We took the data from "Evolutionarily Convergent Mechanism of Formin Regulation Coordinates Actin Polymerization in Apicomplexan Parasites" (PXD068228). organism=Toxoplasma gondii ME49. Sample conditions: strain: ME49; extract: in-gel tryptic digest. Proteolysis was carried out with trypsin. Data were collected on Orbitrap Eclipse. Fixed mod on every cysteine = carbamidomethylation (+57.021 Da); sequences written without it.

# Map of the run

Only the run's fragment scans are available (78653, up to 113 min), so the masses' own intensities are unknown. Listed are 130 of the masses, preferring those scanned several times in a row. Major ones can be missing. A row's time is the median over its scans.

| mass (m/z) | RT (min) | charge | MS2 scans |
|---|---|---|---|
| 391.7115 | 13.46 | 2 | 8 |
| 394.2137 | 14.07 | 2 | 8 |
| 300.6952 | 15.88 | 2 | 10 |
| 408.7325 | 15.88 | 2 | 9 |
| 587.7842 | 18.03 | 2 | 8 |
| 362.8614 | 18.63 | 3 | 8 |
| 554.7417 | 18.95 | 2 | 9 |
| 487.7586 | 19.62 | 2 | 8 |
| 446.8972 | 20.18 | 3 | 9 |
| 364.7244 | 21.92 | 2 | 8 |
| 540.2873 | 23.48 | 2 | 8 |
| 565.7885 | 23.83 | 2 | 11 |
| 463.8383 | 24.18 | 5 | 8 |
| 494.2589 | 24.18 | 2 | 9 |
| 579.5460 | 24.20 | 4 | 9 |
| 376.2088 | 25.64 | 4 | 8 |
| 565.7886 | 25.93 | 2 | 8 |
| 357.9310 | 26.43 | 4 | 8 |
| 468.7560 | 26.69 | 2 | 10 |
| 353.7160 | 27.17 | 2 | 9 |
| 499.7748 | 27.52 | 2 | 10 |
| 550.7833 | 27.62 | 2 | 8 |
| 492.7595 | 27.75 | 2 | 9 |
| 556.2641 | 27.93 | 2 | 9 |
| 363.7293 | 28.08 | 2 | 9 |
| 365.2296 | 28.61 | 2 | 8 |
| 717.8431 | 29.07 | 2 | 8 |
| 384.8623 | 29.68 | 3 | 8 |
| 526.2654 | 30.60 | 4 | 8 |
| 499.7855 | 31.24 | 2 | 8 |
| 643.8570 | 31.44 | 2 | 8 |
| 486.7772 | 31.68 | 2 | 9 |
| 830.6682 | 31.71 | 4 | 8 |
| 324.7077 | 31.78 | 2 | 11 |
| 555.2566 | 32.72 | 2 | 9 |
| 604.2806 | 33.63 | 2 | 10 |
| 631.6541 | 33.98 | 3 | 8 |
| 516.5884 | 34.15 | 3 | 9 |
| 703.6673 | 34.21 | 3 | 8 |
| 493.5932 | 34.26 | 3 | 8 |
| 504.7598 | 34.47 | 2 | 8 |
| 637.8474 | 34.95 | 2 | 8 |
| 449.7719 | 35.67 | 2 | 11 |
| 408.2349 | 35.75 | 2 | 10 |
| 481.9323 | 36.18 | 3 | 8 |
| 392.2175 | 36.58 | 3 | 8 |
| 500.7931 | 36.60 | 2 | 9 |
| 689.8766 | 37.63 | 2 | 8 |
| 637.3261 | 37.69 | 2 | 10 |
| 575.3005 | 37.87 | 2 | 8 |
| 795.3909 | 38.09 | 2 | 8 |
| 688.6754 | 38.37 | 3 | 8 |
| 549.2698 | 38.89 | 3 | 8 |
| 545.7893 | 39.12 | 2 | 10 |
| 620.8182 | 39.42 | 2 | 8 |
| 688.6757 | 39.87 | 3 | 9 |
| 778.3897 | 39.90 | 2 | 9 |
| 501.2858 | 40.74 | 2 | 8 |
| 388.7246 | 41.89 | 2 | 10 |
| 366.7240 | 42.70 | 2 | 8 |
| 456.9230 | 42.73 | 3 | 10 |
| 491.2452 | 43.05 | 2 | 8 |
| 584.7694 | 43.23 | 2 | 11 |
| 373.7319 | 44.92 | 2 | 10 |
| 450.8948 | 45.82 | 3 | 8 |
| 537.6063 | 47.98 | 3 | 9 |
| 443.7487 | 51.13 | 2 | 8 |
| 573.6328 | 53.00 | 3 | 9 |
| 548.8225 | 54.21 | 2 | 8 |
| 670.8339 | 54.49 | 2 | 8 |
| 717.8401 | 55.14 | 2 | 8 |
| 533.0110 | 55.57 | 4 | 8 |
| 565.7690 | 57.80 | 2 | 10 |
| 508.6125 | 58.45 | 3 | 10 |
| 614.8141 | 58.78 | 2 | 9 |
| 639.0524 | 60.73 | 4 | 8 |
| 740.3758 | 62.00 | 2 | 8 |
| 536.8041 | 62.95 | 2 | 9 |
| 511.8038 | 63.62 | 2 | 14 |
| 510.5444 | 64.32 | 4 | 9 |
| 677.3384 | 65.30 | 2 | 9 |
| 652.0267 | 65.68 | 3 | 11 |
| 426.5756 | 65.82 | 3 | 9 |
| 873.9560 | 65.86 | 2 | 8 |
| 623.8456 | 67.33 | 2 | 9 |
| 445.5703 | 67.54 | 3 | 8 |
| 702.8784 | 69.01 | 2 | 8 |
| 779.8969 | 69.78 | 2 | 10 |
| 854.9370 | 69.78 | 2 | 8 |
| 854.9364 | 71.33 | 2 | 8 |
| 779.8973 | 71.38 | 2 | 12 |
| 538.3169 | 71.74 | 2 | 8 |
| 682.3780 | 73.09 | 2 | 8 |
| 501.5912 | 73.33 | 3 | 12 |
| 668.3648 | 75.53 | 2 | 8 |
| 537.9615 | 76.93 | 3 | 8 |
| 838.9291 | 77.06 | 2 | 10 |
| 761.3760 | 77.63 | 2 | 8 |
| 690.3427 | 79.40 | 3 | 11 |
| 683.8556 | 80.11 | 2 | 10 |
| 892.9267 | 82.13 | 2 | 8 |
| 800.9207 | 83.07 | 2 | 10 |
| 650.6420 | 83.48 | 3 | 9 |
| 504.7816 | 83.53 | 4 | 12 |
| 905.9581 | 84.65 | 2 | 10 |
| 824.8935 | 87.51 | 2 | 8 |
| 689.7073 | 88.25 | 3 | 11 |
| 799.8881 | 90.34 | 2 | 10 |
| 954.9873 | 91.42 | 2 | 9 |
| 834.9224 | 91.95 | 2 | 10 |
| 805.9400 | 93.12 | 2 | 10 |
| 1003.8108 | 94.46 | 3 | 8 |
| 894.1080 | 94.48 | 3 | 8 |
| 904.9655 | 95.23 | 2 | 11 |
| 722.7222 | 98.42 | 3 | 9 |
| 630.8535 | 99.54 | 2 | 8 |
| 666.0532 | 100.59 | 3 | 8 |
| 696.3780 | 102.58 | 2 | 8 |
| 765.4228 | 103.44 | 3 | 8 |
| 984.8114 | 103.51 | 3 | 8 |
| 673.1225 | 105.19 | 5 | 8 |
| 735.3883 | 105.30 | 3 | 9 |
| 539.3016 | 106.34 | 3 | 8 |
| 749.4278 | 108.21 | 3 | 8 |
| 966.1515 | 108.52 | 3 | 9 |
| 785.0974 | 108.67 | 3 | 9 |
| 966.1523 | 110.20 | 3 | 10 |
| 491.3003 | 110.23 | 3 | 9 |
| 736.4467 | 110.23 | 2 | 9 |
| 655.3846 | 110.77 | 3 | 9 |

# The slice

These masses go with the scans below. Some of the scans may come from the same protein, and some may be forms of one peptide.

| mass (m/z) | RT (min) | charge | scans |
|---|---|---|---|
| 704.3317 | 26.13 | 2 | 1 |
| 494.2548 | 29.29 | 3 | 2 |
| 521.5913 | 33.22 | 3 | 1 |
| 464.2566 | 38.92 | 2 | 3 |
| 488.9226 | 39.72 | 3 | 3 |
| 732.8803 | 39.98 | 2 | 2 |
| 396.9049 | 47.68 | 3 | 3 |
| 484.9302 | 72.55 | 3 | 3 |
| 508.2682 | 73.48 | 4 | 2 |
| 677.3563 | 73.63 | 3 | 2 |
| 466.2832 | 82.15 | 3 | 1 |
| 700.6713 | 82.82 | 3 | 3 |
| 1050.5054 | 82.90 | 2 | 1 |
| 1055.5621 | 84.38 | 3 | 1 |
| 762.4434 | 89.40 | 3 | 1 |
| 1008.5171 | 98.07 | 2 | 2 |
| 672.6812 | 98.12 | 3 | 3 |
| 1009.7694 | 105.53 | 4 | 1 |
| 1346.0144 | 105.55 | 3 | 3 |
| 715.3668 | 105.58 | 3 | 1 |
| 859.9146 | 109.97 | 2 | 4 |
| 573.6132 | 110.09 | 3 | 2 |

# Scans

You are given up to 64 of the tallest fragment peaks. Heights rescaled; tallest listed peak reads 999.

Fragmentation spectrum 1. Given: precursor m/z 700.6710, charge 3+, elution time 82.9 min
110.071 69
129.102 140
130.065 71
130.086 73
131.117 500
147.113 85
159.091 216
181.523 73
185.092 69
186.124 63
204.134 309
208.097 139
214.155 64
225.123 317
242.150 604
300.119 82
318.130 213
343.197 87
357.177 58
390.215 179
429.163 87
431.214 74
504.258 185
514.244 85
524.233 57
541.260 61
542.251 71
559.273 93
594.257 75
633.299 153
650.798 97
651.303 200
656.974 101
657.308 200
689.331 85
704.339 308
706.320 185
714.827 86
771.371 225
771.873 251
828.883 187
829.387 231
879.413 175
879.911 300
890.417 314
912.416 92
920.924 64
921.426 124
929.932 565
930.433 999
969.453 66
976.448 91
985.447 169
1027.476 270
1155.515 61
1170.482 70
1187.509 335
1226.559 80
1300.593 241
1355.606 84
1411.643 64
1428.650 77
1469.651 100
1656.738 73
Candidate: LQTTDLQLCHWAENWGK (99%)
Protein: Transmembrane protein (TGRH88_048660, A0A7J6JV76)
Ion assignments: 930.433 y_15(2+) isotope, 242.150 b_2, 929.932 y_15(2+), 1187.509 y_9, 225.123 b_2-NH3, 890.417 y_7, 204.134 y_2, 704.339 y_6, 879.911 y_14(2+) isotope, 1027.476 y_8, 771.873 y_12(2+) isotope, 1300.593 y_10, 829.387 y_13(2+) isotope, 771.371 y_12(2+), 159.091 Imm-W, 318.130 int TTD, 828.883 y_13(2+), 504.258 y_4, 706.320 y_11-NH3(2+), 390.215 y_3, 879.413 y_14(2+), 985.447 y_16-NH3(2+), 633.299 y_5, 129.102 y_1-H2O, 921.426 y_15-NH3(2+), 650.798 y_10(2+), 559.273 b_5, 343.197 b_3, 714.827 y_11(2+), 147.113 y_1, 514.244 y_8(2+), 300.119 int TTD-H2O, 1428.650 y_11, 594.257 y_9(2+), 431.214 int TTDL, 130.086 y_1-NH3, 542.251 b_5-NH3, 1170.482 y_9-NH3, 110.071 Imm-H, 920.924 y_15-H2O(2+), 214.155 a_2, 186.124 y_2-H2O, 541.260 b_5-H2O, 357.177 int DLQ

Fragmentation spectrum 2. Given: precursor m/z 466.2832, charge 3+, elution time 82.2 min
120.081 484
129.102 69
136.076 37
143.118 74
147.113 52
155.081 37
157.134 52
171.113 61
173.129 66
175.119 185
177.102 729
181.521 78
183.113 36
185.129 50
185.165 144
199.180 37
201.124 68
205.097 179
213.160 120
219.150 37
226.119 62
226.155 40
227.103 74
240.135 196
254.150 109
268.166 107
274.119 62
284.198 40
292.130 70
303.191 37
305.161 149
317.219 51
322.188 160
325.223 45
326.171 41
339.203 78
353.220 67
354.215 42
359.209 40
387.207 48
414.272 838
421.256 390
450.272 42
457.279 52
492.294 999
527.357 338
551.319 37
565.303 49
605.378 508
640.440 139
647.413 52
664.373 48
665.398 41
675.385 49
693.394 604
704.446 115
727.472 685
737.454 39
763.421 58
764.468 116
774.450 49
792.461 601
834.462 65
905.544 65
Candidate: KPQLPEVLAVFR (99%)
Protein: Uncharacterized protein (TGME49_235420, S8GE84)
Ion assignments: 492.294 y_4, 693.394 b_6, 792.461 b_7, 605.378 y_5, 120.081 Imm-F, 421.256 y_3, 175.119 y_1, 322.188 y_2, 305.161 y_2-NH3, 185.165 int VL-CO, 213.160 int VL, 764.468 a_7, 704.446 y_6, 339.203 int PQL, 227.103 int PE, 143.118 int AV-CO, 905.544 b_8, 226.119 int PQ, 171.113 int AV, 157.134 int LA-CO, 185.129 int LA, 565.303 int PQLPE, 774.450 b_7-H2O, 675.385 b_6-H2O, 450.272 b_4-NH3, 354.215 b_3, 665.398 a_6, 326.171 int PEV, 226.155 b_2, 284.198 int VLA, 303.191 y_5(2+)

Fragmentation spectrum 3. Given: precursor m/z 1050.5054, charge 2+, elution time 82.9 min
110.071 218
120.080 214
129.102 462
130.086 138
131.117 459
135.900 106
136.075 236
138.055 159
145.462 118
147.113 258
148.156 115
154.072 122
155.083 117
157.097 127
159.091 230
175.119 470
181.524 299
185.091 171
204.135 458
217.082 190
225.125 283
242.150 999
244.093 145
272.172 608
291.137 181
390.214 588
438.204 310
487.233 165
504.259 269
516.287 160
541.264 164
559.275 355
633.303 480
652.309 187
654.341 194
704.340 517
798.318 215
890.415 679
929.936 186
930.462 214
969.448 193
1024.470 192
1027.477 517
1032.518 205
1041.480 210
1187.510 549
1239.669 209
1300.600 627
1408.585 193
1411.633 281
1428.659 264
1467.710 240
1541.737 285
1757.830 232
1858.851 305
The same neutral mass as scan 1, in a different charge state and at about the same time. The peaks in common include scan 1's y_5, y_6, y_7, y_8, y_9, y_10, y_11 and y_15(2+).
Candidate: LQTTDLQLCHWAENWGK (99%)
Protein: Transmembrane protein (TGRH88_048660, A0A7J6JV76)
Ion assignments: 242.150 b_2, 890.415 y_7, 1300.600 y_10, 390.214 y_3, 1187.510 y_9, 704.340 y_6, 1027.477 y_8, 633.303 y_5, 129.102 y_1-H2O, 204.135 y_2, 559.275 b_5, 1858.851 y_15, 1541.737 y_12, 225.125 b_2-NH3, 1411.633 y_11-NH3, 504.259 y_4, 1428.659 y_11, 147.113 y_1, 1467.710 b_12, 1757.830 y_14, 159.091 Imm-W, 110.071 Imm-H, 654.341 b_6-H2O, 217.082 int TD, 929.936 y_15(2+), 487.233 y_4-NH3, 541.264 b_5-H2O, 244.093 int EN, 130.086 y_1-NH3

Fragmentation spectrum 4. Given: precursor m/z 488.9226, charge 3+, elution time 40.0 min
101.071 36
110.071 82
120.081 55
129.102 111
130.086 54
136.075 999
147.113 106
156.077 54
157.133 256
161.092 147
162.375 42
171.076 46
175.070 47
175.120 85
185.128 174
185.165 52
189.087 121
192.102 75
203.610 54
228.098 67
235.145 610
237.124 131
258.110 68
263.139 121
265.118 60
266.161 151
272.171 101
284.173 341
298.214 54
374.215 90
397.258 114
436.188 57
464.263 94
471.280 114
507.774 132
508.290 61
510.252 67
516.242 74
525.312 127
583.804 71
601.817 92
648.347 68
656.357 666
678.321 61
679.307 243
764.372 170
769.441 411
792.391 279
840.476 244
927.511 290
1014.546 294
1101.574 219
Candidate: VYTSSSAIMQIHK (99%)
Protein: Transmembrane protein (TGRH88_048660, A0A7J6JV76)
Ion assignments: 136.075 Imm-Y, 656.357 y_5, 235.145 a_2, 769.441 y_6, 284.173 y_2, 1014.546 y_9, 927.511 y_8, 840.476 y_7, 1101.574 y_10, 266.161 y_2-H2O, 161.092 int TS-CO, 507.774 y_9(2+), 237.124 int YT-CO, 525.312 y_4, 189.087 int TS, 263.139 b_2, 397.258 y_3, 129.102 y_1-H2O, 147.113 y_1, 464.263 y_8(2+), 601.817 y_11(2+), 110.071 Imm-H, 510.252 int MQIH, 508.290 y_4-NH3, 678.321 b_7-H2O, 265.118 int YT, 130.086 y_1-NH3, 175.070 int SS, 171.076 int TS-H2O, 101.071 Imm-Q
Probable second peptide in the scan: ALLYDEPR, 2+, precursor 488.76. Ions: 175.120 y_1, 185.128 b_2, 272.171 y_2, 298.214 b_3, 516.242 y_4, 679.307 y_5, 792.391 y_6

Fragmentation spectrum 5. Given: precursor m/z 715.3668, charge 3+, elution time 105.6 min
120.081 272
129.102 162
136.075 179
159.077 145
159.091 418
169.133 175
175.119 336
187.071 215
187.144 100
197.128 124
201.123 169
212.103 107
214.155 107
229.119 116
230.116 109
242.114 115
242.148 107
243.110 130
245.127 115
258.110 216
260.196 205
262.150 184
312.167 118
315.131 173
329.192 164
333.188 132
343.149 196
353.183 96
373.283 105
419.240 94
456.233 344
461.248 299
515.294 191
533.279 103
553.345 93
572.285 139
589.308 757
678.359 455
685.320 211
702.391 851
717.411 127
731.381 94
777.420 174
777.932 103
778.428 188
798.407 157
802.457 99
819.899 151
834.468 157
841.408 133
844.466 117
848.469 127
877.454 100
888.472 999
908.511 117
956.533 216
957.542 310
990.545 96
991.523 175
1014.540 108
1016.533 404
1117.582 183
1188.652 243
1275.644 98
Candidate: GEQEQLLASATQWIQQASR (90%)
Protein: Uncharacterized protein (TGME49_235420, S8GE84)
Ion assignments: 888.472 y_7, 702.391 y_6, 589.308 y_5, 159.091 Imm-W, 1016.533 y_8, 175.119 y_1, 461.248 y_4, 258.110 int EQ, 187.071 b_2, 685.320 b_6, 778.428 y_14-NH3(2+), 262.150 y_2, 1117.582 y_9, 315.131 b_3, 798.407 b_7, 159.077 a_2, 572.285 y_5-NH3, 333.188 y_3, 245.127 y_2-NH3, 230.116 int TQ, 214.155 int QL-CO, 242.148 int QL, 212.103 int TQ-H2O, 777.932 y_14-H2O(2+), 1275.644 y_11

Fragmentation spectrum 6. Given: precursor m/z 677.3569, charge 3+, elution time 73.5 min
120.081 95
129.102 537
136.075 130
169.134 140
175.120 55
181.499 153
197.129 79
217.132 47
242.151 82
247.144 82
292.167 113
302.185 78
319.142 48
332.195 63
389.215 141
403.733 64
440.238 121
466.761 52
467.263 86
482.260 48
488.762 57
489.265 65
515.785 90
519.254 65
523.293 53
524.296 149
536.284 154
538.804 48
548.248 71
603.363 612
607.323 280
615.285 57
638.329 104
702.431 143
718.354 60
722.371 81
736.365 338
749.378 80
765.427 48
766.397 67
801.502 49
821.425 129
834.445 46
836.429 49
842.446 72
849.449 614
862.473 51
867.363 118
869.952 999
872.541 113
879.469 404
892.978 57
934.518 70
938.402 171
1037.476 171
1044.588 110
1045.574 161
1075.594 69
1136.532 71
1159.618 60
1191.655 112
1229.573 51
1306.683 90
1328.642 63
Candidate: YKPPTHDFGDAVVPFIAR (99%)
Protein: Transmembrane protein (TGRH88_048660, A0A7J6JV76)
Ion assignments: 869.952 y_16(2+), 603.363 y_5, 702.431 y_6, 136.075 Imm-Y, 821.425 y_15(2+), 292.167 b_2, 872.541 y_8, 1191.655 y_11, 1044.588 y_10, 120.081 Imm-F, 1306.683 y_12, 722.371 y_13(2+), 302.185 y_5(2+), 548.248 int PPTHD, 1328.642 b_12, 615.285 b_11(2+), 175.120 y_1, 1229.573 b_11, 801.502 y_7

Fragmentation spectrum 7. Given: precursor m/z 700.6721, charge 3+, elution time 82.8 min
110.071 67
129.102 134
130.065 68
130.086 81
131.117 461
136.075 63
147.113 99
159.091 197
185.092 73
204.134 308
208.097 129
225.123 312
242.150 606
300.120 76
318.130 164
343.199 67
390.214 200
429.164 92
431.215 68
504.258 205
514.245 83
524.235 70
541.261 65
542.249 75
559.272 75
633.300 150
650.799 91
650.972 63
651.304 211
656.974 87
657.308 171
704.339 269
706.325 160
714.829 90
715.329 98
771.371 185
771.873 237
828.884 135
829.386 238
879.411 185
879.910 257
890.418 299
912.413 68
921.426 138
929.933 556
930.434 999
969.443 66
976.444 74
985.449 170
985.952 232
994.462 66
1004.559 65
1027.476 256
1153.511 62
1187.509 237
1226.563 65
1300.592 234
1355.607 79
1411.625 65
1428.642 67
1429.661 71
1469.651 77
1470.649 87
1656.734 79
Same neutral mass as scan 3, in a different charge state and at about the same time. The peaks in common include scan 3's y_5, y_6, y_7, y_8, y_9, y_10, y_11 and y_15(2+).
Candidate: LQTTDLQLCHWAENWGK (99%)
Protein: Transmembrane protein (TGRH88_048660, A0A7J6JV76)
Ion assignments: 930.434 y_15(2+) isotope, 242.150 b_2, 929.933 y_15(2+), 225.123 b_2-NH3, 204.134 y_2, 890.418 y_7, 704.339 y_6, 879.910 y_14(2+) isotope, 1027.476 y_8, 829.386 y_13(2+) isotope, 771.873 y_12(2+) isotope, 1187.509 y_9, 1300.592 y_10, 985.952 y_16-NH3(2+) isotope, 504.258 y_4, 390.214 y_3, 159.091 Imm-W, 879.411 y_14(2+), 771.371 y_12(2+), 985.449 y_16-NH3(2+), 318.130 int TTD, 633.300 y_5, 921.426 y_15-NH3(2+), 828.884 y_13(2+), 129.102 y_1-H2O, 147.113 y_1, 715.329 y_11(2+) isotope, 650.799 y_10(2+), 714.829 y_11(2+), 514.245 y_8(2+), 130.086 y_1-NH3, 300.120 int TTD-H2O, 542.249 b_5-NH3, 559.272 b_5, 431.215 int TTDL, 110.071 Imm-H, 1428.642 y_11, 343.199 b_3, 541.261 b_5-H2O, 1411.625 y_11-NH3

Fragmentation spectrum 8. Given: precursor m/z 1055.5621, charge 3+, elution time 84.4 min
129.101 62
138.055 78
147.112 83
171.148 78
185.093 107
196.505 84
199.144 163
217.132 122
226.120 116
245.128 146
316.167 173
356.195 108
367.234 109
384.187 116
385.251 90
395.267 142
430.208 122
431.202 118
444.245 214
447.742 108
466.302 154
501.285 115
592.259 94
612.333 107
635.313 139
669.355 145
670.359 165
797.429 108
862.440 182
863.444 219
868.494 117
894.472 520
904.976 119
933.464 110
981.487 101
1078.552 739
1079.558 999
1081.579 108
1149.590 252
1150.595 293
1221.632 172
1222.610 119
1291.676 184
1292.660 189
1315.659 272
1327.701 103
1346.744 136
Candidate: VVLTAPAGASPQGPVPFAGGVAAAPSPGAGPAPEAK (90%)
Protein: Uncharacterized protein (TGME49_235420, S8GE84)
Ion assignments: 1078.552 y_12, 894.472 y_10, 1150.595 y_13 isotope, 1149.590 y_13, 444.245 y_4, 1292.660 y_30(2+), 1291.676 y_15, 316.167 int PFA, 199.144 b_2, 466.302 b_5-H2O, 669.355 y_7, 395.267 b_4-H2O, 430.208 int PFAGG, 384.187 int ASPQ, 226.120 int PAG, 797.429 y_9, 447.742 y_10(2+), 612.333 y_6, 981.487 y_11, 147.112 y_1, 171.148 a_2, 129.101 y_1-H2O

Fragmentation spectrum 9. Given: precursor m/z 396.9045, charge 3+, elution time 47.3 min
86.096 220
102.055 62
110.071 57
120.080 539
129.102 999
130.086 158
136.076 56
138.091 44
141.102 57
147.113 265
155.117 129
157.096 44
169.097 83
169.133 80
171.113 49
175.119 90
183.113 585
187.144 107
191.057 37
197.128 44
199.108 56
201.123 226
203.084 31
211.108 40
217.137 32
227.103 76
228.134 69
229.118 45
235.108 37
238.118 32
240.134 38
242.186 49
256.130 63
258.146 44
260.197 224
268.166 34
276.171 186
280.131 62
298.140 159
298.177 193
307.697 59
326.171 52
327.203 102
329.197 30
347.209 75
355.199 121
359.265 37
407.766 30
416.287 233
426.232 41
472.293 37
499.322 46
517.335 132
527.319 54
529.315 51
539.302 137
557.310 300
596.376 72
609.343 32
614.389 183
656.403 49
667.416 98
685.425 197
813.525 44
Candidate: EVFKAPTGVLK (99%)
Protein: Transmembrane protein (TGRH88_048660, A0A7J6JV76)
Ion assignments: 129.102 y_1-H2O, 120.080 Imm-F, 557.310 b_5-H2O, 147.113 y_1, 416.287 y_4, 201.123 a_2, 260.197 y_2, 86.096 Imm-L/I, 685.425 y_7, 276.171 int FK, 614.389 y_6, 130.086 y_1-NH3, 517.335 y_5, 355.199 int PTGV, 667.416 y_7-H2O, 169.097 int AP, 347.209 int FKA, 596.376 y_6-H2O, 256.130 int PTG, 102.055 a_1, 307.697 y_6(2+), 141.102 int AP-CO, 199.108 int PT, 242.186 y_2-H2O, 171.113 int PT-CO, 499.322 y_5-H2O, 229.118 b_2, 157.096 int GV, 813.525 y_8, 258.146 int TGV, 211.108 b_2-H2O, 240.134 int TGV-H2O, 359.265 y_3, 238.118 int PTG-H2O

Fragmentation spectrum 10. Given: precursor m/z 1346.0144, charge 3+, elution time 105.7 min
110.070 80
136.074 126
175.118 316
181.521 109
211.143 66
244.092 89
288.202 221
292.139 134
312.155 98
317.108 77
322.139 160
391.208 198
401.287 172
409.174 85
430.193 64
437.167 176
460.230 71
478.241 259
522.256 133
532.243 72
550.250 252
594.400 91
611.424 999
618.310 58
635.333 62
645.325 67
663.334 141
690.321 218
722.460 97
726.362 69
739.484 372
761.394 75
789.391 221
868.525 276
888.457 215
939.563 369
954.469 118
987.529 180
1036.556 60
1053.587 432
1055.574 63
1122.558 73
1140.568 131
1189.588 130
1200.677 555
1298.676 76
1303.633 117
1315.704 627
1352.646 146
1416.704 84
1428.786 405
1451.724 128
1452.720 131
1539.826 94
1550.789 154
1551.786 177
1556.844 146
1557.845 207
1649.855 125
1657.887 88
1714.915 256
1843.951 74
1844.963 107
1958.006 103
Candidate: LDTGYIPGHVSPDVVVSDNINEGTQLDFNAEQPLLLR (99%)
Protein: Transmembrane protein (TGRH88_048660, A0A7J6JV76)
Ion assignments: 611.424 y_5, 1315.704 y_11, 1200.677 y_10, 1428.786 y_12, 739.484 y_6, 939.563 y_8, 175.118 y_1, 868.525 y_7, 478.241 int PGHVS, 1714.915 y_15, 550.250 b_5, 288.202 y_2, 1557.845 y_13 isotope, 391.208 int PGHV, 1551.786 b_15 isotope, 437.167 int DTGY, 401.287 y_3, 322.139 int TGY, 1550.789 b_15, 1352.646 b_13, 1556.844 y_13, 663.334 b_6, 292.139 int PGH, 522.256 a_5, 1452.720 b_14 isotope, 1140.568 b_11, 1451.724 b_14, 136.074 Imm-Y, 1649.855 b_16, 954.469 b_9, 1844.963 y_16 isotope, 1958.006 y_17, 312.155 b_3-H2O, 722.460 y_6-NH3, 1539.826 y_13-NH3, 594.400 y_5-NH3, 244.092 int NE, 1657.887 y_14, 110.070 Imm-H, 317.108 int SDN, 1298.676 y_11-NH3, 1843.951 y_16, 1122.558 b_11-H2O, 532.243 b_5-H2O, 726.362 b_14(2+), 645.325 b_6-H2O, 211.143 int IP, 430.193 int SDNI

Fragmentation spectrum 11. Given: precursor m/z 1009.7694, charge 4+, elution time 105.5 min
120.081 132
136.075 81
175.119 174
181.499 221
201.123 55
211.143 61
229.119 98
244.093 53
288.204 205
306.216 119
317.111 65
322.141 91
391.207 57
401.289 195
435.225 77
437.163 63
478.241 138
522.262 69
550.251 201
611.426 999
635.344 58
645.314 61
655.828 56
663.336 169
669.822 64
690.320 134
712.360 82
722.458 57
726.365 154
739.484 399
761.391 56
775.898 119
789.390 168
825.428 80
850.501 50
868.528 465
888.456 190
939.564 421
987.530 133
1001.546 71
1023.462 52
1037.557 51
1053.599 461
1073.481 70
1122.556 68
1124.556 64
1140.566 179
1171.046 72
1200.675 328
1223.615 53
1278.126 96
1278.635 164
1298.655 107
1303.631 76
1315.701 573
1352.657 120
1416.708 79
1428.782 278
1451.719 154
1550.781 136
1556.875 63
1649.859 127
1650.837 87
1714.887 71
Candidate: LDTGYIPGHVSPDVVVSDKINDGTQLDFNAEQPLLLR (80%) / LDTGYIPGHVSPDVVVSDNINEGTQLDFNAEQPLLLR (10%)
Ion assignments for the leading candidate: 611.426 y_5, 1315.701 y_11, 868.528 y_7, 1053.599 y_9, 939.564 y_8, 739.484 y_6, 1200.675 y_10, 1428.782 y_12, 288.204 y_2, 550.251 b_5, 401.289 y_3, 1140.566 b_11, 175.119 y_1, 663.336 b_6, 726.365 b_14(2+), 1451.719 b_14, 478.241 int PGHVS, 1550.781 b_15, 120.081 Imm-F, 1649.859 b_16, 1352.657 b_13, 306.216 y_5(2+), 775.898 b_15(2+), 229.119 b_2, 322.141 int TGY, 136.075 Imm-Y, 825.428 b_16(2+), 435.225 int TGYI, 1122.556 b_11-H2O, 211.143 int IP, 635.344 a_6, 391.207 int PGHV, 722.458 y_6-NH3, 201.123 a_2

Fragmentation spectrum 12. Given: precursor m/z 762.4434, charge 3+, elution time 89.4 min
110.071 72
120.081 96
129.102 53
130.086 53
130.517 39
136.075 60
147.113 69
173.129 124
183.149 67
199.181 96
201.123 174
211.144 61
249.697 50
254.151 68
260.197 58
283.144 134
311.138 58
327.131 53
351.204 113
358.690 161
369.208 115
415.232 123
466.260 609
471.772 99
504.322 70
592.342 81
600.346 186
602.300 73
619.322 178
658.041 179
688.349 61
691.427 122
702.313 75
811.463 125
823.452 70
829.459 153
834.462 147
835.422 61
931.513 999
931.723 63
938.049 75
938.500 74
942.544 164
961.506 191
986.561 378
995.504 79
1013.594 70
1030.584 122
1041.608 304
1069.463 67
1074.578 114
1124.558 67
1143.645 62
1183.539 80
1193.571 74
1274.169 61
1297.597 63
Candidate: SLLPPGVPGNPLLVPPHPSQLR (90%)
Protein: Uncharacterized protein (TGME49_235420, S8GE84)
Ion assignments: 931.513 y_8, 466.260 y_8(2+), 986.561 y_19(2+), 600.346 y_5, 658.041 y_19(3+), 201.123 b_2, 834.462 y_7, 811.463 y_15(2+), 173.129 a_2, 1030.584 y_9, 369.208 y_6(2+), 351.204 int PPGV, 592.342 int PGNPLL, 938.049 y_18(2+), 110.071 Imm-H, 254.151 int PGV, 183.149 int LP-CO, 211.144 int LP

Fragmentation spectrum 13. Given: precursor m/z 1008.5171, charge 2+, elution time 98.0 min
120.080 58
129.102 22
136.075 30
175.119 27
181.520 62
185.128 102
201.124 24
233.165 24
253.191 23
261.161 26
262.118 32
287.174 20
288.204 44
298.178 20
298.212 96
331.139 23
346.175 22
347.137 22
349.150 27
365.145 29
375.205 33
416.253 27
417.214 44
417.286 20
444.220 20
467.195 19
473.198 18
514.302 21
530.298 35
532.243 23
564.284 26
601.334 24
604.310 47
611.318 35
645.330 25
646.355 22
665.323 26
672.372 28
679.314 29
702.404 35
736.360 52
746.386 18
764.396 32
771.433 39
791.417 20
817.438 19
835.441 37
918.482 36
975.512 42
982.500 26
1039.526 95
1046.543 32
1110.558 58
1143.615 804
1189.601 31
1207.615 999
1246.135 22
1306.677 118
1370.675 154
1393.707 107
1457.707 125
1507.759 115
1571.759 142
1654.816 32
Candidate: LALFNSYPAGFVATM[+15.9949]ELR (99%)
Protein: Transmembrane protein (TGRH88_048660, A0A7J6JV76)
Ion assignments: 1207.615 y_11, 1143.615 y_11-CH4SO, 1370.675 y_12, 1571.759 y_14, 1457.707 y_13, 1306.677 y_12-CH4SO, 1507.759 y_14-CH4SO, 1393.707 y_13-CH4SO, 185.128 b_2, 298.212 b_3, 1039.526 y_9, 120.080 Imm-F, 1110.558 y_10, 736.360 y_6, 604.310 y_11(2+), 288.204 y_2, 771.433 y_7-CH4SO, 835.441 y_7, 375.205 int LFN, 1654.816 y_15-CH4SO, 262.118 int FN, 1189.601 y_11-H2O, 136.075 Imm-Y, 365.145 int NSY, 175.119 y_1, 349.150 int FNS, 564.284 y_4, 665.323 y_5, 982.500 y_8, 261.161 int LF, 601.334 y_5-CH4SO, 233.165 int LF-CO, 331.139 int FNS-H2O, 347.137 int NSY-H2O, 646.355 b_6, 791.417 b_7-H2O

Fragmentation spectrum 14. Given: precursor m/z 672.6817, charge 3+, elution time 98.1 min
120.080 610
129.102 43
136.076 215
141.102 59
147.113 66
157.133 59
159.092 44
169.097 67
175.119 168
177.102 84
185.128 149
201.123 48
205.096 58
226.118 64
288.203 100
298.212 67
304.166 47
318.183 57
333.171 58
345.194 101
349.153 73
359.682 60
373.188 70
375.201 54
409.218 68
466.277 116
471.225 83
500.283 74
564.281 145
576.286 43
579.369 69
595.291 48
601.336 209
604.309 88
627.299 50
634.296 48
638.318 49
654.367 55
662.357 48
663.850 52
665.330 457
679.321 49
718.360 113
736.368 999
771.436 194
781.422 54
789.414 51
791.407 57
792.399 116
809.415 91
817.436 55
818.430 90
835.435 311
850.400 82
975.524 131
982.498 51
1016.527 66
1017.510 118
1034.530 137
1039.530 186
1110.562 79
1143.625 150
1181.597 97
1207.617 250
The same neutral mass as scan 13, at another charge and at about the same time. Recurring here: that scan's y_5, y_6, y_7, y_8, y_9, y_10, y_11 and y_11(2+).
Candidate: LALFNSYPAGFVATM[+15.9949]ELR (99%)
Protein: Transmembrane protein (TGRH88_048660, A0A7J6JV76)
Ion assignments: 736.368 y_6, 120.080 Imm-F, 665.330 y_5, 835.435 y_7, 1207.617 y_11, 136.076 Imm-Y, 771.436 y_7-CH4SO, 1039.530 y_9, 175.119 y_1, 185.128 b_2, 564.281 y_4, 1034.530 b_10, 975.524 y_9-CH4SO, 1017.510 b_10-NH3, 792.399 b_7-NH3, 718.360 y_6-H2O, 288.203 y_2, 1181.597 b_11, 809.415 b_7, 604.309 y_11(2+), 177.102 int GF-CO, 1110.562 y_10, 500.283 y_4-CH4SO, 349.153 int FNS, 373.188 int PAGF, 409.218 y_7-H2O(2+), 298.212 b_3, 169.097 int PA, 1016.527 b_10-H2O, 226.118 int PAG, 359.682 y_6-H2O(2+), 157.133 a_2, 141.102 int PA-CO, 333.171 y_5(2+), 205.096 int GF, 791.407 b_7-H2O, 318.183 int FVA, 781.422 a_7, 375.201 int LFN, 982.498 y_8, 304.166 int GFV

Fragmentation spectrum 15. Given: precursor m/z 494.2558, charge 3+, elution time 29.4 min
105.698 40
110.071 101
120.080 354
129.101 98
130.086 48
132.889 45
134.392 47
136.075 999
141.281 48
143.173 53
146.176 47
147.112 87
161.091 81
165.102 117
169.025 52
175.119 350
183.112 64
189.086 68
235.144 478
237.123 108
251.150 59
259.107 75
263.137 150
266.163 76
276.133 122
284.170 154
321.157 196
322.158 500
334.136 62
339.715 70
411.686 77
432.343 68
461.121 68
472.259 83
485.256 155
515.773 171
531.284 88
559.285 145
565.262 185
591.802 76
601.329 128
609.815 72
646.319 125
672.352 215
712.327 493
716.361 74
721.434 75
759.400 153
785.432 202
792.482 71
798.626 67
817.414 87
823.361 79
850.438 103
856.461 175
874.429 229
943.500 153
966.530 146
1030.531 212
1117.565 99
Relative to scan 4, the neutral mass is about 16.00 Da heavier. Recurring here: that scan's b_2, y_1 and y_2. Shifted by that mass, divided by the ion's charge: scan 4's y_5 to 672.352, y_6 to 785.432, y_7 to 856.461, y_8 to 943.500, y_8(2+) to 472.259.
Candidate: VYTSSSAIM[+15.9949]QIHK (99%)
Protein: Transmembrane protein (TGRH88_048660, A0A7J6JV76)
Ion assignments: 136.075 Imm-Y, 235.144 a_2, 672.352 y_5, 1030.531 y_9, 785.432 y_6, 856.461 y_7, 515.773 y_9(2+), 284.170 y_2, 943.500 y_8, 263.137 b_2, 966.530 y_9-CH4SO, 559.285 y_10(2+), 110.071 Imm-H, 1117.565 y_10, 129.101 y_1-H2O, 147.112 y_1, 472.259 y_8(2+), 161.091 int TS-CO, 721.434 y_6-CH4SO, 609.815 y_11(2+), 189.086 int TS, 251.150 int IH, 130.086 y_1-NH3

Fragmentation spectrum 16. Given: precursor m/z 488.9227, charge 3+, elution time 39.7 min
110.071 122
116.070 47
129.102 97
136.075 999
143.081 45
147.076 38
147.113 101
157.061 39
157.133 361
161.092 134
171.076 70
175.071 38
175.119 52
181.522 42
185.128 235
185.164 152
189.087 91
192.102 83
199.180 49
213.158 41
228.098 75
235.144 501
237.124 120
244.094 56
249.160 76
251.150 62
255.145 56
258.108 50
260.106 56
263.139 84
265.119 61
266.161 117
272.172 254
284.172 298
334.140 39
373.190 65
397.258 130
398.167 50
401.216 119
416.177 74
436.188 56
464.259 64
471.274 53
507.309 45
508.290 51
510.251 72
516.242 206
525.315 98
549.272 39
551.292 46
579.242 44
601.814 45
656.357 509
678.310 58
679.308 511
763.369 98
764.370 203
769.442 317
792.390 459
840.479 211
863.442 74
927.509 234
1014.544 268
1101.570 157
Same precursor as scan 4 and at about the same time. Recurring here: scan 4's y_5, y_6, y_7, y_8, y_8(2+), y_9, y_10 and y_11(2+).
Candidate: VYTSSSAIMQIHK (99%)
Protein: Transmembrane protein (TGRH88_048660, A0A7J6JV76)
Ion assignments: 136.075 Imm-Y, 656.357 y_5, 235.144 a_2, 769.442 y_6, 284.172 y_2, 1014.544 y_9, 927.509 y_8, 840.479 y_7, 1101.570 y_10, 161.092 int TS-CO, 397.258 y_3, 110.071 Imm-H, 237.124 int YT-CO, 266.161 y_2-H2O, 147.113 y_1, 525.315 y_4, 129.102 y_1-H2O, 189.087 int TS, 263.139 b_2, 510.251 int MQIH, 171.076 int TS-H2O, 373.190 int IMQ, 464.259 y_8(2+), 251.150 int IH, 265.119 int YT, 678.310 b_7-H2O, 260.106 int MQ, 508.290 y_4-NH3, 551.292 y_10(2+), 601.814 y_11(2+), 507.309 y_4-H2O, 157.061 int SS-H2O, 175.071 int SS, 147.076 int SS-CO
Probable second peptide in the scan: ALLYDEPR, 2+, precursor 488.76. Ions: 175.119 y_1, 185.128 b_2, 272.172 y_2, 401.216 y_3, 516.242 y_4, 679.308 y_5, 792.390 y_6

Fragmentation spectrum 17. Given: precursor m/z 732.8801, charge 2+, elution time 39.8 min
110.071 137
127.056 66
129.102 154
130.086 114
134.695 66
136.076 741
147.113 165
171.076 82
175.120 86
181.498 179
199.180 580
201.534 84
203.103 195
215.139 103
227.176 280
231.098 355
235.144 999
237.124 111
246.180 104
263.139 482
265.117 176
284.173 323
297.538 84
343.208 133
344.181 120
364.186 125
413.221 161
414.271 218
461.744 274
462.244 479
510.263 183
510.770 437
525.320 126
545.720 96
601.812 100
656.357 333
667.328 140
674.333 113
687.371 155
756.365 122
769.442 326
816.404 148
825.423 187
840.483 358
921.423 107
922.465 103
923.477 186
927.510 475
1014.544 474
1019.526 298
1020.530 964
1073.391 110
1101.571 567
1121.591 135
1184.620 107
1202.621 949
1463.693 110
Same neutral mass as scan 4, in a different charge state and at about the same time. Recurring here: scan 4's y_4, y_5, y_6, y_7, y_8, y_9, y_10 and y_11(2+).
Candidate: VYTSSSAIMQIHK (99%)
Protein: Transmembrane protein (TGRH88_048660, A0A7J6JV76)
Ion assignments: 235.144 a_2, 1202.621 y_11, 136.076 Imm-Y, 1101.571 y_10, 263.139 b_2, 927.510 y_8, 1014.544 y_9, 840.483 y_7, 656.357 y_5, 769.442 y_6, 284.173 y_2, 265.117 int YT, 147.113 y_1, 129.102 y_1-H2O, 110.071 Imm-H, 525.320 y_4, 364.186 b_3, 130.086 y_1-NH3, 237.124 int YT-CO, 1184.620 y_11-H2O, 601.812 y_11(2+)

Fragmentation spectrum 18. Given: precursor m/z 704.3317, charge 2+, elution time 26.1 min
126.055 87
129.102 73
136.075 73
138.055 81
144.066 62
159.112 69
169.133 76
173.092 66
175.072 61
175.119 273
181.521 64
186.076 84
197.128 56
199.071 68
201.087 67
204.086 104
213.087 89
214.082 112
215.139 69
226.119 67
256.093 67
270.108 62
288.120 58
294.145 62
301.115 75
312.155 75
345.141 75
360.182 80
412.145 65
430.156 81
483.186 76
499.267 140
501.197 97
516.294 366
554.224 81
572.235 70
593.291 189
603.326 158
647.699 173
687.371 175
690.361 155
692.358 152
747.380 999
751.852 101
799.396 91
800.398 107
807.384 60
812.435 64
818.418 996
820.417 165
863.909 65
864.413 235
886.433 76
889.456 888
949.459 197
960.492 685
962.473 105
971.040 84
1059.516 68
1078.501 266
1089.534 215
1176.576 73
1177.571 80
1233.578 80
Candidate: SSGSEAAAGSSPPFR (99%)
Protein: Uncharacterized protein (TGME49_235420, S8GE84)
Ion assignments: 747.380 y_7, 818.418 y_8, 889.456 y_9, 960.492 y_10, 516.294 y_4, 175.119 y_1, 1089.534 y_11, 603.326 y_5, 690.361 y_6, 499.267 y_4-NH3, 214.082 b_3-H2O, 501.197 b_6-H2O, 430.156 b_5-H2O, 1177.571 y_12 isotope, 1233.578 y_13, 301.115 b_4-H2O, 345.141 int GSEA, 1176.576 y_12, 572.235 b_7-H2O, 201.087 int EA, 173.092 int EA-CO, 270.108 int SEA-H2O, 175.072 b_2, 288.120 int SEA

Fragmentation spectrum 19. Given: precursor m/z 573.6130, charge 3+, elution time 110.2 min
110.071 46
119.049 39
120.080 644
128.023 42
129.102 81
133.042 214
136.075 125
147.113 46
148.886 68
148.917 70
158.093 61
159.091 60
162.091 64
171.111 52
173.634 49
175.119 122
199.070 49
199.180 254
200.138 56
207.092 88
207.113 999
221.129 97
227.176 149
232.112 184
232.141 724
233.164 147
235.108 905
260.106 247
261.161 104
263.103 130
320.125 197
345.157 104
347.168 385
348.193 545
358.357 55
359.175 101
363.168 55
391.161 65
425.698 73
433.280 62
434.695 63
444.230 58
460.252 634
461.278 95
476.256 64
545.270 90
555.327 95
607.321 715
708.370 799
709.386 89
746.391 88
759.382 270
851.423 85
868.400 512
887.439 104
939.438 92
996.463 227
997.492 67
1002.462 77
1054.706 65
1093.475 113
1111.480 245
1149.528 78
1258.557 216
Candidate: SFLIFDGACTFLDGR (99%)
Protein: Transmembrane protein (TGRH88_048660, A0A7J6JV76)
Ion assignments: 207.113 a_2, 235.108 b_2, 708.370 y_6, 232.141 y_2, 607.321 y_5, 120.080 Imm-F, 460.252 y_4, 348.193 b_3, 868.400 y_7, 347.168 y_3, 199.180 int LI-CO, 1111.480 y_10, 996.463 y_9, 1258.557 y_11, 133.042 Imm-C(cam), 320.125 int FDG, 227.176 int LI, 233.164 int FL-CO, 263.103 int FD, 175.119 y_1, 1093.475 y_10-H2O, 261.161 int FL, 461.278 b_4, 939.438 y_8, 851.423 b_8, 425.698 y_7-H2O(2+), 391.161 int FDGA, 433.280 a_4, 158.093 y_1-NH3

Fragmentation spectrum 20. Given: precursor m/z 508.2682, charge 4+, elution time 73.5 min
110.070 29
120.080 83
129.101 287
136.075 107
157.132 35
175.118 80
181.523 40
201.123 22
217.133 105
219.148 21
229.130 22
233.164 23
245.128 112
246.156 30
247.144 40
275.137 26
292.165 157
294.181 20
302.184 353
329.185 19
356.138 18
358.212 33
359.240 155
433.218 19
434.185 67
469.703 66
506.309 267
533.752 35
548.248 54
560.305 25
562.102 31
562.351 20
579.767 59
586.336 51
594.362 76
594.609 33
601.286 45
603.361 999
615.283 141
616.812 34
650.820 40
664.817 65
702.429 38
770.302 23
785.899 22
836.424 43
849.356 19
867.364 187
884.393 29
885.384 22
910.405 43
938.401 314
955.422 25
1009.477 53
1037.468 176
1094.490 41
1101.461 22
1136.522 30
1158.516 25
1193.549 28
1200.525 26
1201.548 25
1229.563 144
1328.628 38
The same neutral mass as scan 6, in a different charge state and at about the same time. The peaks in common include that scan's b_2, b_11, b_11(2+), b_12, y_1, y_5, y_5(2+) and y_6.
Candidate: YKPPTHDFGDAVVPFIAR (99%)
Protein: Transmembrane protein (TGRH88_048660, A0A7J6JV76)
Ion assignments: 603.361 y_5, 302.184 y_5(2+), 506.309 y_4, 292.165 b_2, 359.240 y_3, 1229.563 b_11, 615.283 b_11(2+), 245.128 int PF, 136.075 Imm-Y, 217.133 int PF-CO, 120.080 Imm-F, 175.118 y_1, 664.817 b_12(2+), 579.767 b_10(2+), 548.248 int PPTHD, 586.336 y_5-NH3, 702.429 y_6, 1328.628 b_12, 358.212 int PFI, 246.156 y_2, 110.070 Imm-H, 275.137 b_2-NH3, 1158.516 b_10, 229.130 y_2-NH3, 433.218 int PPTH

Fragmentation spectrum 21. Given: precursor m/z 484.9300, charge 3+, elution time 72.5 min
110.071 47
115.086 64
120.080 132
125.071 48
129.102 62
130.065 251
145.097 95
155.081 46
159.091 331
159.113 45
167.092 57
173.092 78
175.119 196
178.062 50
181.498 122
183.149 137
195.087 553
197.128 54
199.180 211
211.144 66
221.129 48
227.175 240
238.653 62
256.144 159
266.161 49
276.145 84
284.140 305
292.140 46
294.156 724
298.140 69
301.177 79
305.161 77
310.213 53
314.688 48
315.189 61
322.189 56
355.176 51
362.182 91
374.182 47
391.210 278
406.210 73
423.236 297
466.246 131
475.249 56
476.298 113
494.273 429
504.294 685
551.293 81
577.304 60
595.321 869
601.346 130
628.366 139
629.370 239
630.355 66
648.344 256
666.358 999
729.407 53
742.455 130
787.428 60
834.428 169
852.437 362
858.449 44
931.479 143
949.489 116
Candidate: GHVPIPWATATFR (99%)
Protein: Transmembrane protein (TGRH88_048660, A0A7J6JV76)
Ion assignments: 666.358 y_6, 595.321 y_5, 294.156 b_3, 504.294 b_5, 195.087 b_2, 494.273 y_4, 852.437 y_7, 159.091 Imm-W, 284.140 int PW, 423.236 y_3, 391.210 b_4, 648.344 y_6-H2O, 175.119 y_1, 834.428 y_7-H2O, 256.144 int PW-CO, 931.479 y_8-H2O, 183.149 int PI-CO, 120.080 Imm-F, 466.246 y_8-H2O(2+), 601.346 b_6, 949.489 y_8, 476.298 a_5, 145.097 int AT-CO, 276.145 b_3-H2O, 301.177 b_6(2+), 173.092 int AT, 305.161 y_2-NH3, 406.210 y_3-NH3, 211.144 int PI, 787.428 b_7, 577.304 y_5-H2O, 167.092 a_2, 475.249 y_8(2+), 322.189 y_2, 197.128 int VP, 310.213 int VPI, 355.176 int PWA, 266.161 a_3, 110.071 Imm-H, 155.081 int AT-H2O

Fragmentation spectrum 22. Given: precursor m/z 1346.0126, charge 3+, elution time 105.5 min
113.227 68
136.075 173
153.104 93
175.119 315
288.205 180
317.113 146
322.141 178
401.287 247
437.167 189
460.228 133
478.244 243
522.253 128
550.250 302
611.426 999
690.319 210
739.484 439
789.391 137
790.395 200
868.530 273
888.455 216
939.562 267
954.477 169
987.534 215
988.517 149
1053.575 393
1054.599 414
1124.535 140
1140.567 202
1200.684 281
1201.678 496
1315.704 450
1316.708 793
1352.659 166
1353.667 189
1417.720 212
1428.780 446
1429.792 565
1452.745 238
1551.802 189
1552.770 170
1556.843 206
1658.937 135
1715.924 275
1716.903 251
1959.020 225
The same precursor as scan 10 and at about the same time. The peaks in common include scan 10's y_5, y_6, y_7, y_8, y_10, y_11, y_12 and y_13.
Candidate: LDTGYIPGHVSPDVVVSDNINEGTQLDFNAEQPLLLR (90%)
Protein: Transmembrane protein (TGRH88_048660, A0A7J6JV76)
Ion assignments: 611.426 y_5, 1429.792 y_12 isotope, 1315.704 y_11, 1428.780 y_12, 739.484 y_6, 175.119 y_1, 550.250 b_5, 1200.684 y_10, 868.530 y_7, 939.562 y_8, 401.287 y_3, 478.244 int PGHVS, 1556.843 y_13, 1140.567 b_11, 1353.667 b_13 isotope, 437.167 int DTGY, 288.205 y_2, 322.141 int TGY, 136.075 Imm-Y, 954.477 b_9, 1352.659 b_13, 317.113 int SDN, 522.253 a_5

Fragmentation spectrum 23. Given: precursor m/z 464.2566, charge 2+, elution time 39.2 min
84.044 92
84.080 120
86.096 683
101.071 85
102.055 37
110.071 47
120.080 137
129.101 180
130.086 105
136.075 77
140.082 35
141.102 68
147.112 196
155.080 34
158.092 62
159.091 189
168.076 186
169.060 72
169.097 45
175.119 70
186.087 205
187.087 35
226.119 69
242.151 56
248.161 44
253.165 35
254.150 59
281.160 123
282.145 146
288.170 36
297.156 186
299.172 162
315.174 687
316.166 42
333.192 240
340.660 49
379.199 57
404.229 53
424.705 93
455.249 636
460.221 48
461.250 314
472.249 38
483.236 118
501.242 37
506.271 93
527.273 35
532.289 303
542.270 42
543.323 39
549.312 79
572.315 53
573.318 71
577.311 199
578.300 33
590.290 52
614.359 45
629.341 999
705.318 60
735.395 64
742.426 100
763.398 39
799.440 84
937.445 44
Candidate: QGLPAGAWK (99%)
Protein: Transmembrane protein (TGRH88_048660, A0A7J6JV76)
Ion assignments: 629.341 y_6, 315.174 y_6(2+), 86.096 Imm-L/I, 455.249 parent-H2O(2+), 461.250 y_4, 532.289 y_5, 333.192 y_2, 186.087 b_2, 577.311 b_7-H2O, 147.112 y_1, 159.091 Imm-W, 297.156 int PAGA, 168.076 b_2-H2O, 129.101 y_1-H2O, 299.172 b_3, 282.145 b_3-NH3, 281.160 b_3-H2O, 84.080 Imm-K-NH3, 483.236 int PAGAW, 130.086 y_1-NH3, 742.426 y_7, 506.271 b_6-H2O, 84.044 Imm-Q-NH3, 101.071 a_1, 799.440 y_8, 169.060 b_2-NH3, 226.119 int PAG, 141.102 int PA-CO, 158.092 a_2, 379.199 b_4-NH3, 404.229 y_3, 169.097 int PA, 316.166 y_2-NH3, 578.300 b_7-NH3

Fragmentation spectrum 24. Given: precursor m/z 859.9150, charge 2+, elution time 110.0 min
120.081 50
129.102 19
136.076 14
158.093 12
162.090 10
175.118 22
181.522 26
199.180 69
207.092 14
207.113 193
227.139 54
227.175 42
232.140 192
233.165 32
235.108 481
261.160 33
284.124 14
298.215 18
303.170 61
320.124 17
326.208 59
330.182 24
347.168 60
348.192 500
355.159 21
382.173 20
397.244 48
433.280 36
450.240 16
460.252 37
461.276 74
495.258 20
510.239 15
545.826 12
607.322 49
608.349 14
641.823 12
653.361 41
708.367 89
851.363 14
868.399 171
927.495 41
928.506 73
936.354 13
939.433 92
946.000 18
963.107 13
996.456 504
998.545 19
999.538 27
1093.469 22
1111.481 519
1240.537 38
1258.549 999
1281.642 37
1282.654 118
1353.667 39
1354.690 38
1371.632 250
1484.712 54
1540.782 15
The same neutral mass as scan 19, in a different charge state and at about the same time. Recurring here: that scan's y_4, y_5, y_6, y_7, y_8, y_9, y_10 and y_11.
Candidate: SFLIFDGACTFLDGR (99%)
Protein: Transmembrane protein (TGRH88_048660, A0A7J6JV76)
Ion assignments: 1258.549 y_11, 1111.481 y_10, 996.456 y_9, 348.192 b_3, 235.108 b_2, 1371.632 y_12, 207.113 a_2, 232.140 y_2, 868.399 y_7, 939.433 y_8, 708.367 y_6, 461.276 b_4, 199.180 int LI-CO, 347.168 y_3, 1484.712 y_13, 120.081 Imm-F, 607.322 y_5, 227.175 int LI, 1240.537 y_11-H2O, 460.252 y_4, 433.280 a_4, 261.160 int FL, 233.165 int FL-CO, 330.182 b_3-H2O, 175.118 y_1, 1093.469 y_10-H2O, 320.124 int FDG, 608.349 b_5, 851.363 y_7-NH3, 158.093 y_1-NH3

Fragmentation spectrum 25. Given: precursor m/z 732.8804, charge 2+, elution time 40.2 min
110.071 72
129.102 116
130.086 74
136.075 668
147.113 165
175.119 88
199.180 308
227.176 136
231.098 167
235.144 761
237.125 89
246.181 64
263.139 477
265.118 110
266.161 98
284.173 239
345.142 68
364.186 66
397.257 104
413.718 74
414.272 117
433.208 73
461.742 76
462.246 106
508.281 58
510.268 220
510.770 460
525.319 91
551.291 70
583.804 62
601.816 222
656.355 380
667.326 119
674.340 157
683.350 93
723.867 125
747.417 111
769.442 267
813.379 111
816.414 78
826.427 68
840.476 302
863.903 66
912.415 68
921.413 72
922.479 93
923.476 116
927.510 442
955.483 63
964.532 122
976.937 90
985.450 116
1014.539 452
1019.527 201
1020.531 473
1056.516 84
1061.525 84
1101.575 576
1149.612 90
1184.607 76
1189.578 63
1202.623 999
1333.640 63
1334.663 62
Same neutral mass as scan 16, at another charge and at about the same time. Shared peaks include scan 16's y_5, y_6, y_7, y_8, y_9, y_10, y_10(2+) and y_11(2+).
Candidate: VYTSSSAIMQIHK (99%)
Protein: Transmembrane protein (TGRH88_048660, A0A7J6JV76)
Ion assignments: 1202.623 y_11, 235.144 a_2, 136.075 Imm-Y, 1101.575 y_10, 263.139 b_2, 1014.539 y_9, 927.510 y_8, 656.355 y_5, 840.476 y_7, 769.442 y_6, 284.173 y_2, 601.816 y_11(2+), 147.113 y_1, 674.340 y_12-H2O(2+), 723.867 parent-H2O(2+), 129.102 y_1-H2O, 265.118 int YT, 397.257 y_3, 266.161 y_2-H2O, 683.350 y_12(2+), 525.319 y_4, 237.125 int YT-CO, 1184.607 y_11-H2O, 130.086 y_1-NH3, 433.208 b_4-H2O, 110.071 Imm-H, 551.291 y_10(2+), 364.186 b_3

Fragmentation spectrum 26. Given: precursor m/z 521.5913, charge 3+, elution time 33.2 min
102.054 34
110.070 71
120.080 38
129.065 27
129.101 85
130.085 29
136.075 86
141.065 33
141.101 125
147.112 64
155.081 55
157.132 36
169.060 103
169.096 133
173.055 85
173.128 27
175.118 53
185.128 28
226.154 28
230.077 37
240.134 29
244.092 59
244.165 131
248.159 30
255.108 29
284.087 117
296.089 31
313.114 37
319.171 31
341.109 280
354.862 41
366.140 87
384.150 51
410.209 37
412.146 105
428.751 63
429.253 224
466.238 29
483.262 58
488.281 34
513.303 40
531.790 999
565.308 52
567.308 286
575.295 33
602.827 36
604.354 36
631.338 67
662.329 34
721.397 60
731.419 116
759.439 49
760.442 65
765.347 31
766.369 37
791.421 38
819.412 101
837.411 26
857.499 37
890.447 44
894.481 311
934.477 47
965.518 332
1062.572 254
Candidate: EGDGAAPAYSRPFPK (99%)
Protein: Uncharacterized protein (TGME49_235420, S8GE84)
Ion assignments: 531.790 y_9(2+), 965.518 y_8, 894.481 y_7, 567.308 y_10(2+), 341.109 b_4-H2O, 1062.572 y_9, 169.096 int AP, 244.165 y_2, 141.101 int AP-CO, 284.087 b_3-H2O, 731.419 y_6, 412.146 b_5-H2O, 169.060 b_2-H2O, 136.075 Imm-Y, 173.055 int GD, 129.101 y_1-H2O, 631.338 y_12(2+), 147.112 y_1, 244.092 int DGA, 483.262 y_8(2+), 120.080 Imm-F, 230.077 int GDG, 602.827 y_11(2+), 102.054 a_1, 488.281 y_4, 575.295 int PAYSR, 240.134 int AAP, 130.085 y_1-NH3, 226.154 y_2-H2O, 129.065 int GA

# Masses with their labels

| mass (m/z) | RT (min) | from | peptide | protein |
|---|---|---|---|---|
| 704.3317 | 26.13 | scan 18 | SSGSEAAAGSSPPFR | Uncharacterized protein (S8GE84) |
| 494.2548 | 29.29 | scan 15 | VYTSSSAIM[+15.9949]QIHK | Transmembrane protein (A0A7J6JV76) |
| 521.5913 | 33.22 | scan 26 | EGDGAAPAYSRPFPK | Uncharacterized protein (S8GE84) |
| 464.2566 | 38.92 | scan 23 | QGLPAGAWK | Transmembrane protein (A0A7J6JV76) |
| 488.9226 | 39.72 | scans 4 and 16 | VYTSSSAIMQIHK | Transmembrane protein (A0A7J6JV76) |
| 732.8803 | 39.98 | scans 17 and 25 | VYTSSSAIMQIHK | Transmembrane protein (A0A7J6JV76) |
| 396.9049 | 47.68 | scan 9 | EVFKAPTGVLK | Transmembrane protein (A0A7J6JV76) |
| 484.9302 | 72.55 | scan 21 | GHVPIPWATATFR | Transmembrane protein (A0A7J6JV76) |
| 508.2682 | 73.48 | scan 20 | YKPPTHDFGDAVVPFIAR | Transmembrane protein (A0A7J6JV76) |
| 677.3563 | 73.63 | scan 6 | YKPPTHDFGDAVVPFIAR | Transmembrane protein (A0A7J6JV76) |
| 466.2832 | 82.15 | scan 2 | KPQLPEVLAVFR | Uncharacterized protein (S8GE84) |
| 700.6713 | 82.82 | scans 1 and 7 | LQTTDLQLCHWAENWGK | Transmembrane protein (A0A7J6JV76) |
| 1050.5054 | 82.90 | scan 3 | LQTTDLQLCHWAENWGK | Transmembrane protein (A0A7J6JV76) |
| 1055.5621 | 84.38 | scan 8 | VVLTAPAGASPQGPVPFAGGVAAAPSPGAGPAPEAK | Uncharacterized protein (S8GE84) |
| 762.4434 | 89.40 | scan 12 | SLLPPGVPGNPLLVPPHPSQLR | Uncharacterized protein (S8GE84) |
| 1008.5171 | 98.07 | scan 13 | LALFNSYPAGFVATM[+15.9949]ELR | Transmembrane protein (A0A7J6JV76) |
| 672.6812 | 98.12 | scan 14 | LALFNSYPAGFVATM[+15.9949]ELR | Transmembrane protein (A0A7J6JV76) |
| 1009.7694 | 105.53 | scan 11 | LDTGYIPGHVSPDVVVSDKINDGTQLDFNAEQPLLLR (uncertain) | - |
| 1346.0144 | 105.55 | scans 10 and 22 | LDTGYIPGHVSPDVVVSDNINEGTQLDFNAEQPLLLR | Transmembrane protein (A0A7J6JV76) |
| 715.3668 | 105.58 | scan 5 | GEQEQLLASATQWIQQASR | Uncharacterized protein (S8GE84) |
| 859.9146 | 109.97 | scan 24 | SFLIFDGACTFLDGR | Transmembrane protein (A0A7J6JV76) |
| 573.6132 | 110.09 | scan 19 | SFLIFDGACTFLDGR | Transmembrane protein (A0A7J6JV76) |

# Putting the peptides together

- Scans 1, 3, 4, 6, 7, 9, 10, 13, 14, 15, 16, 17, 19, 20, 21, 22, 23, 24 and 25: 9 peptides of Transmembrane protein (TGRH88_048660, A0A7J6JV76). These scans cover residues 43-51, 106-116, 150-180 and 204-303 of its 342 residues.
- Scans 2, 5, 8, 12, 18 and 26: 6 peptides of Uncharacterized protein (TGME49_235420, S8GE84). These scans cover residues 2409-2430, 2518-2536, 2568-2579, 2651-2686, 2696-2710 and 2997-3011 of its 4118 residues.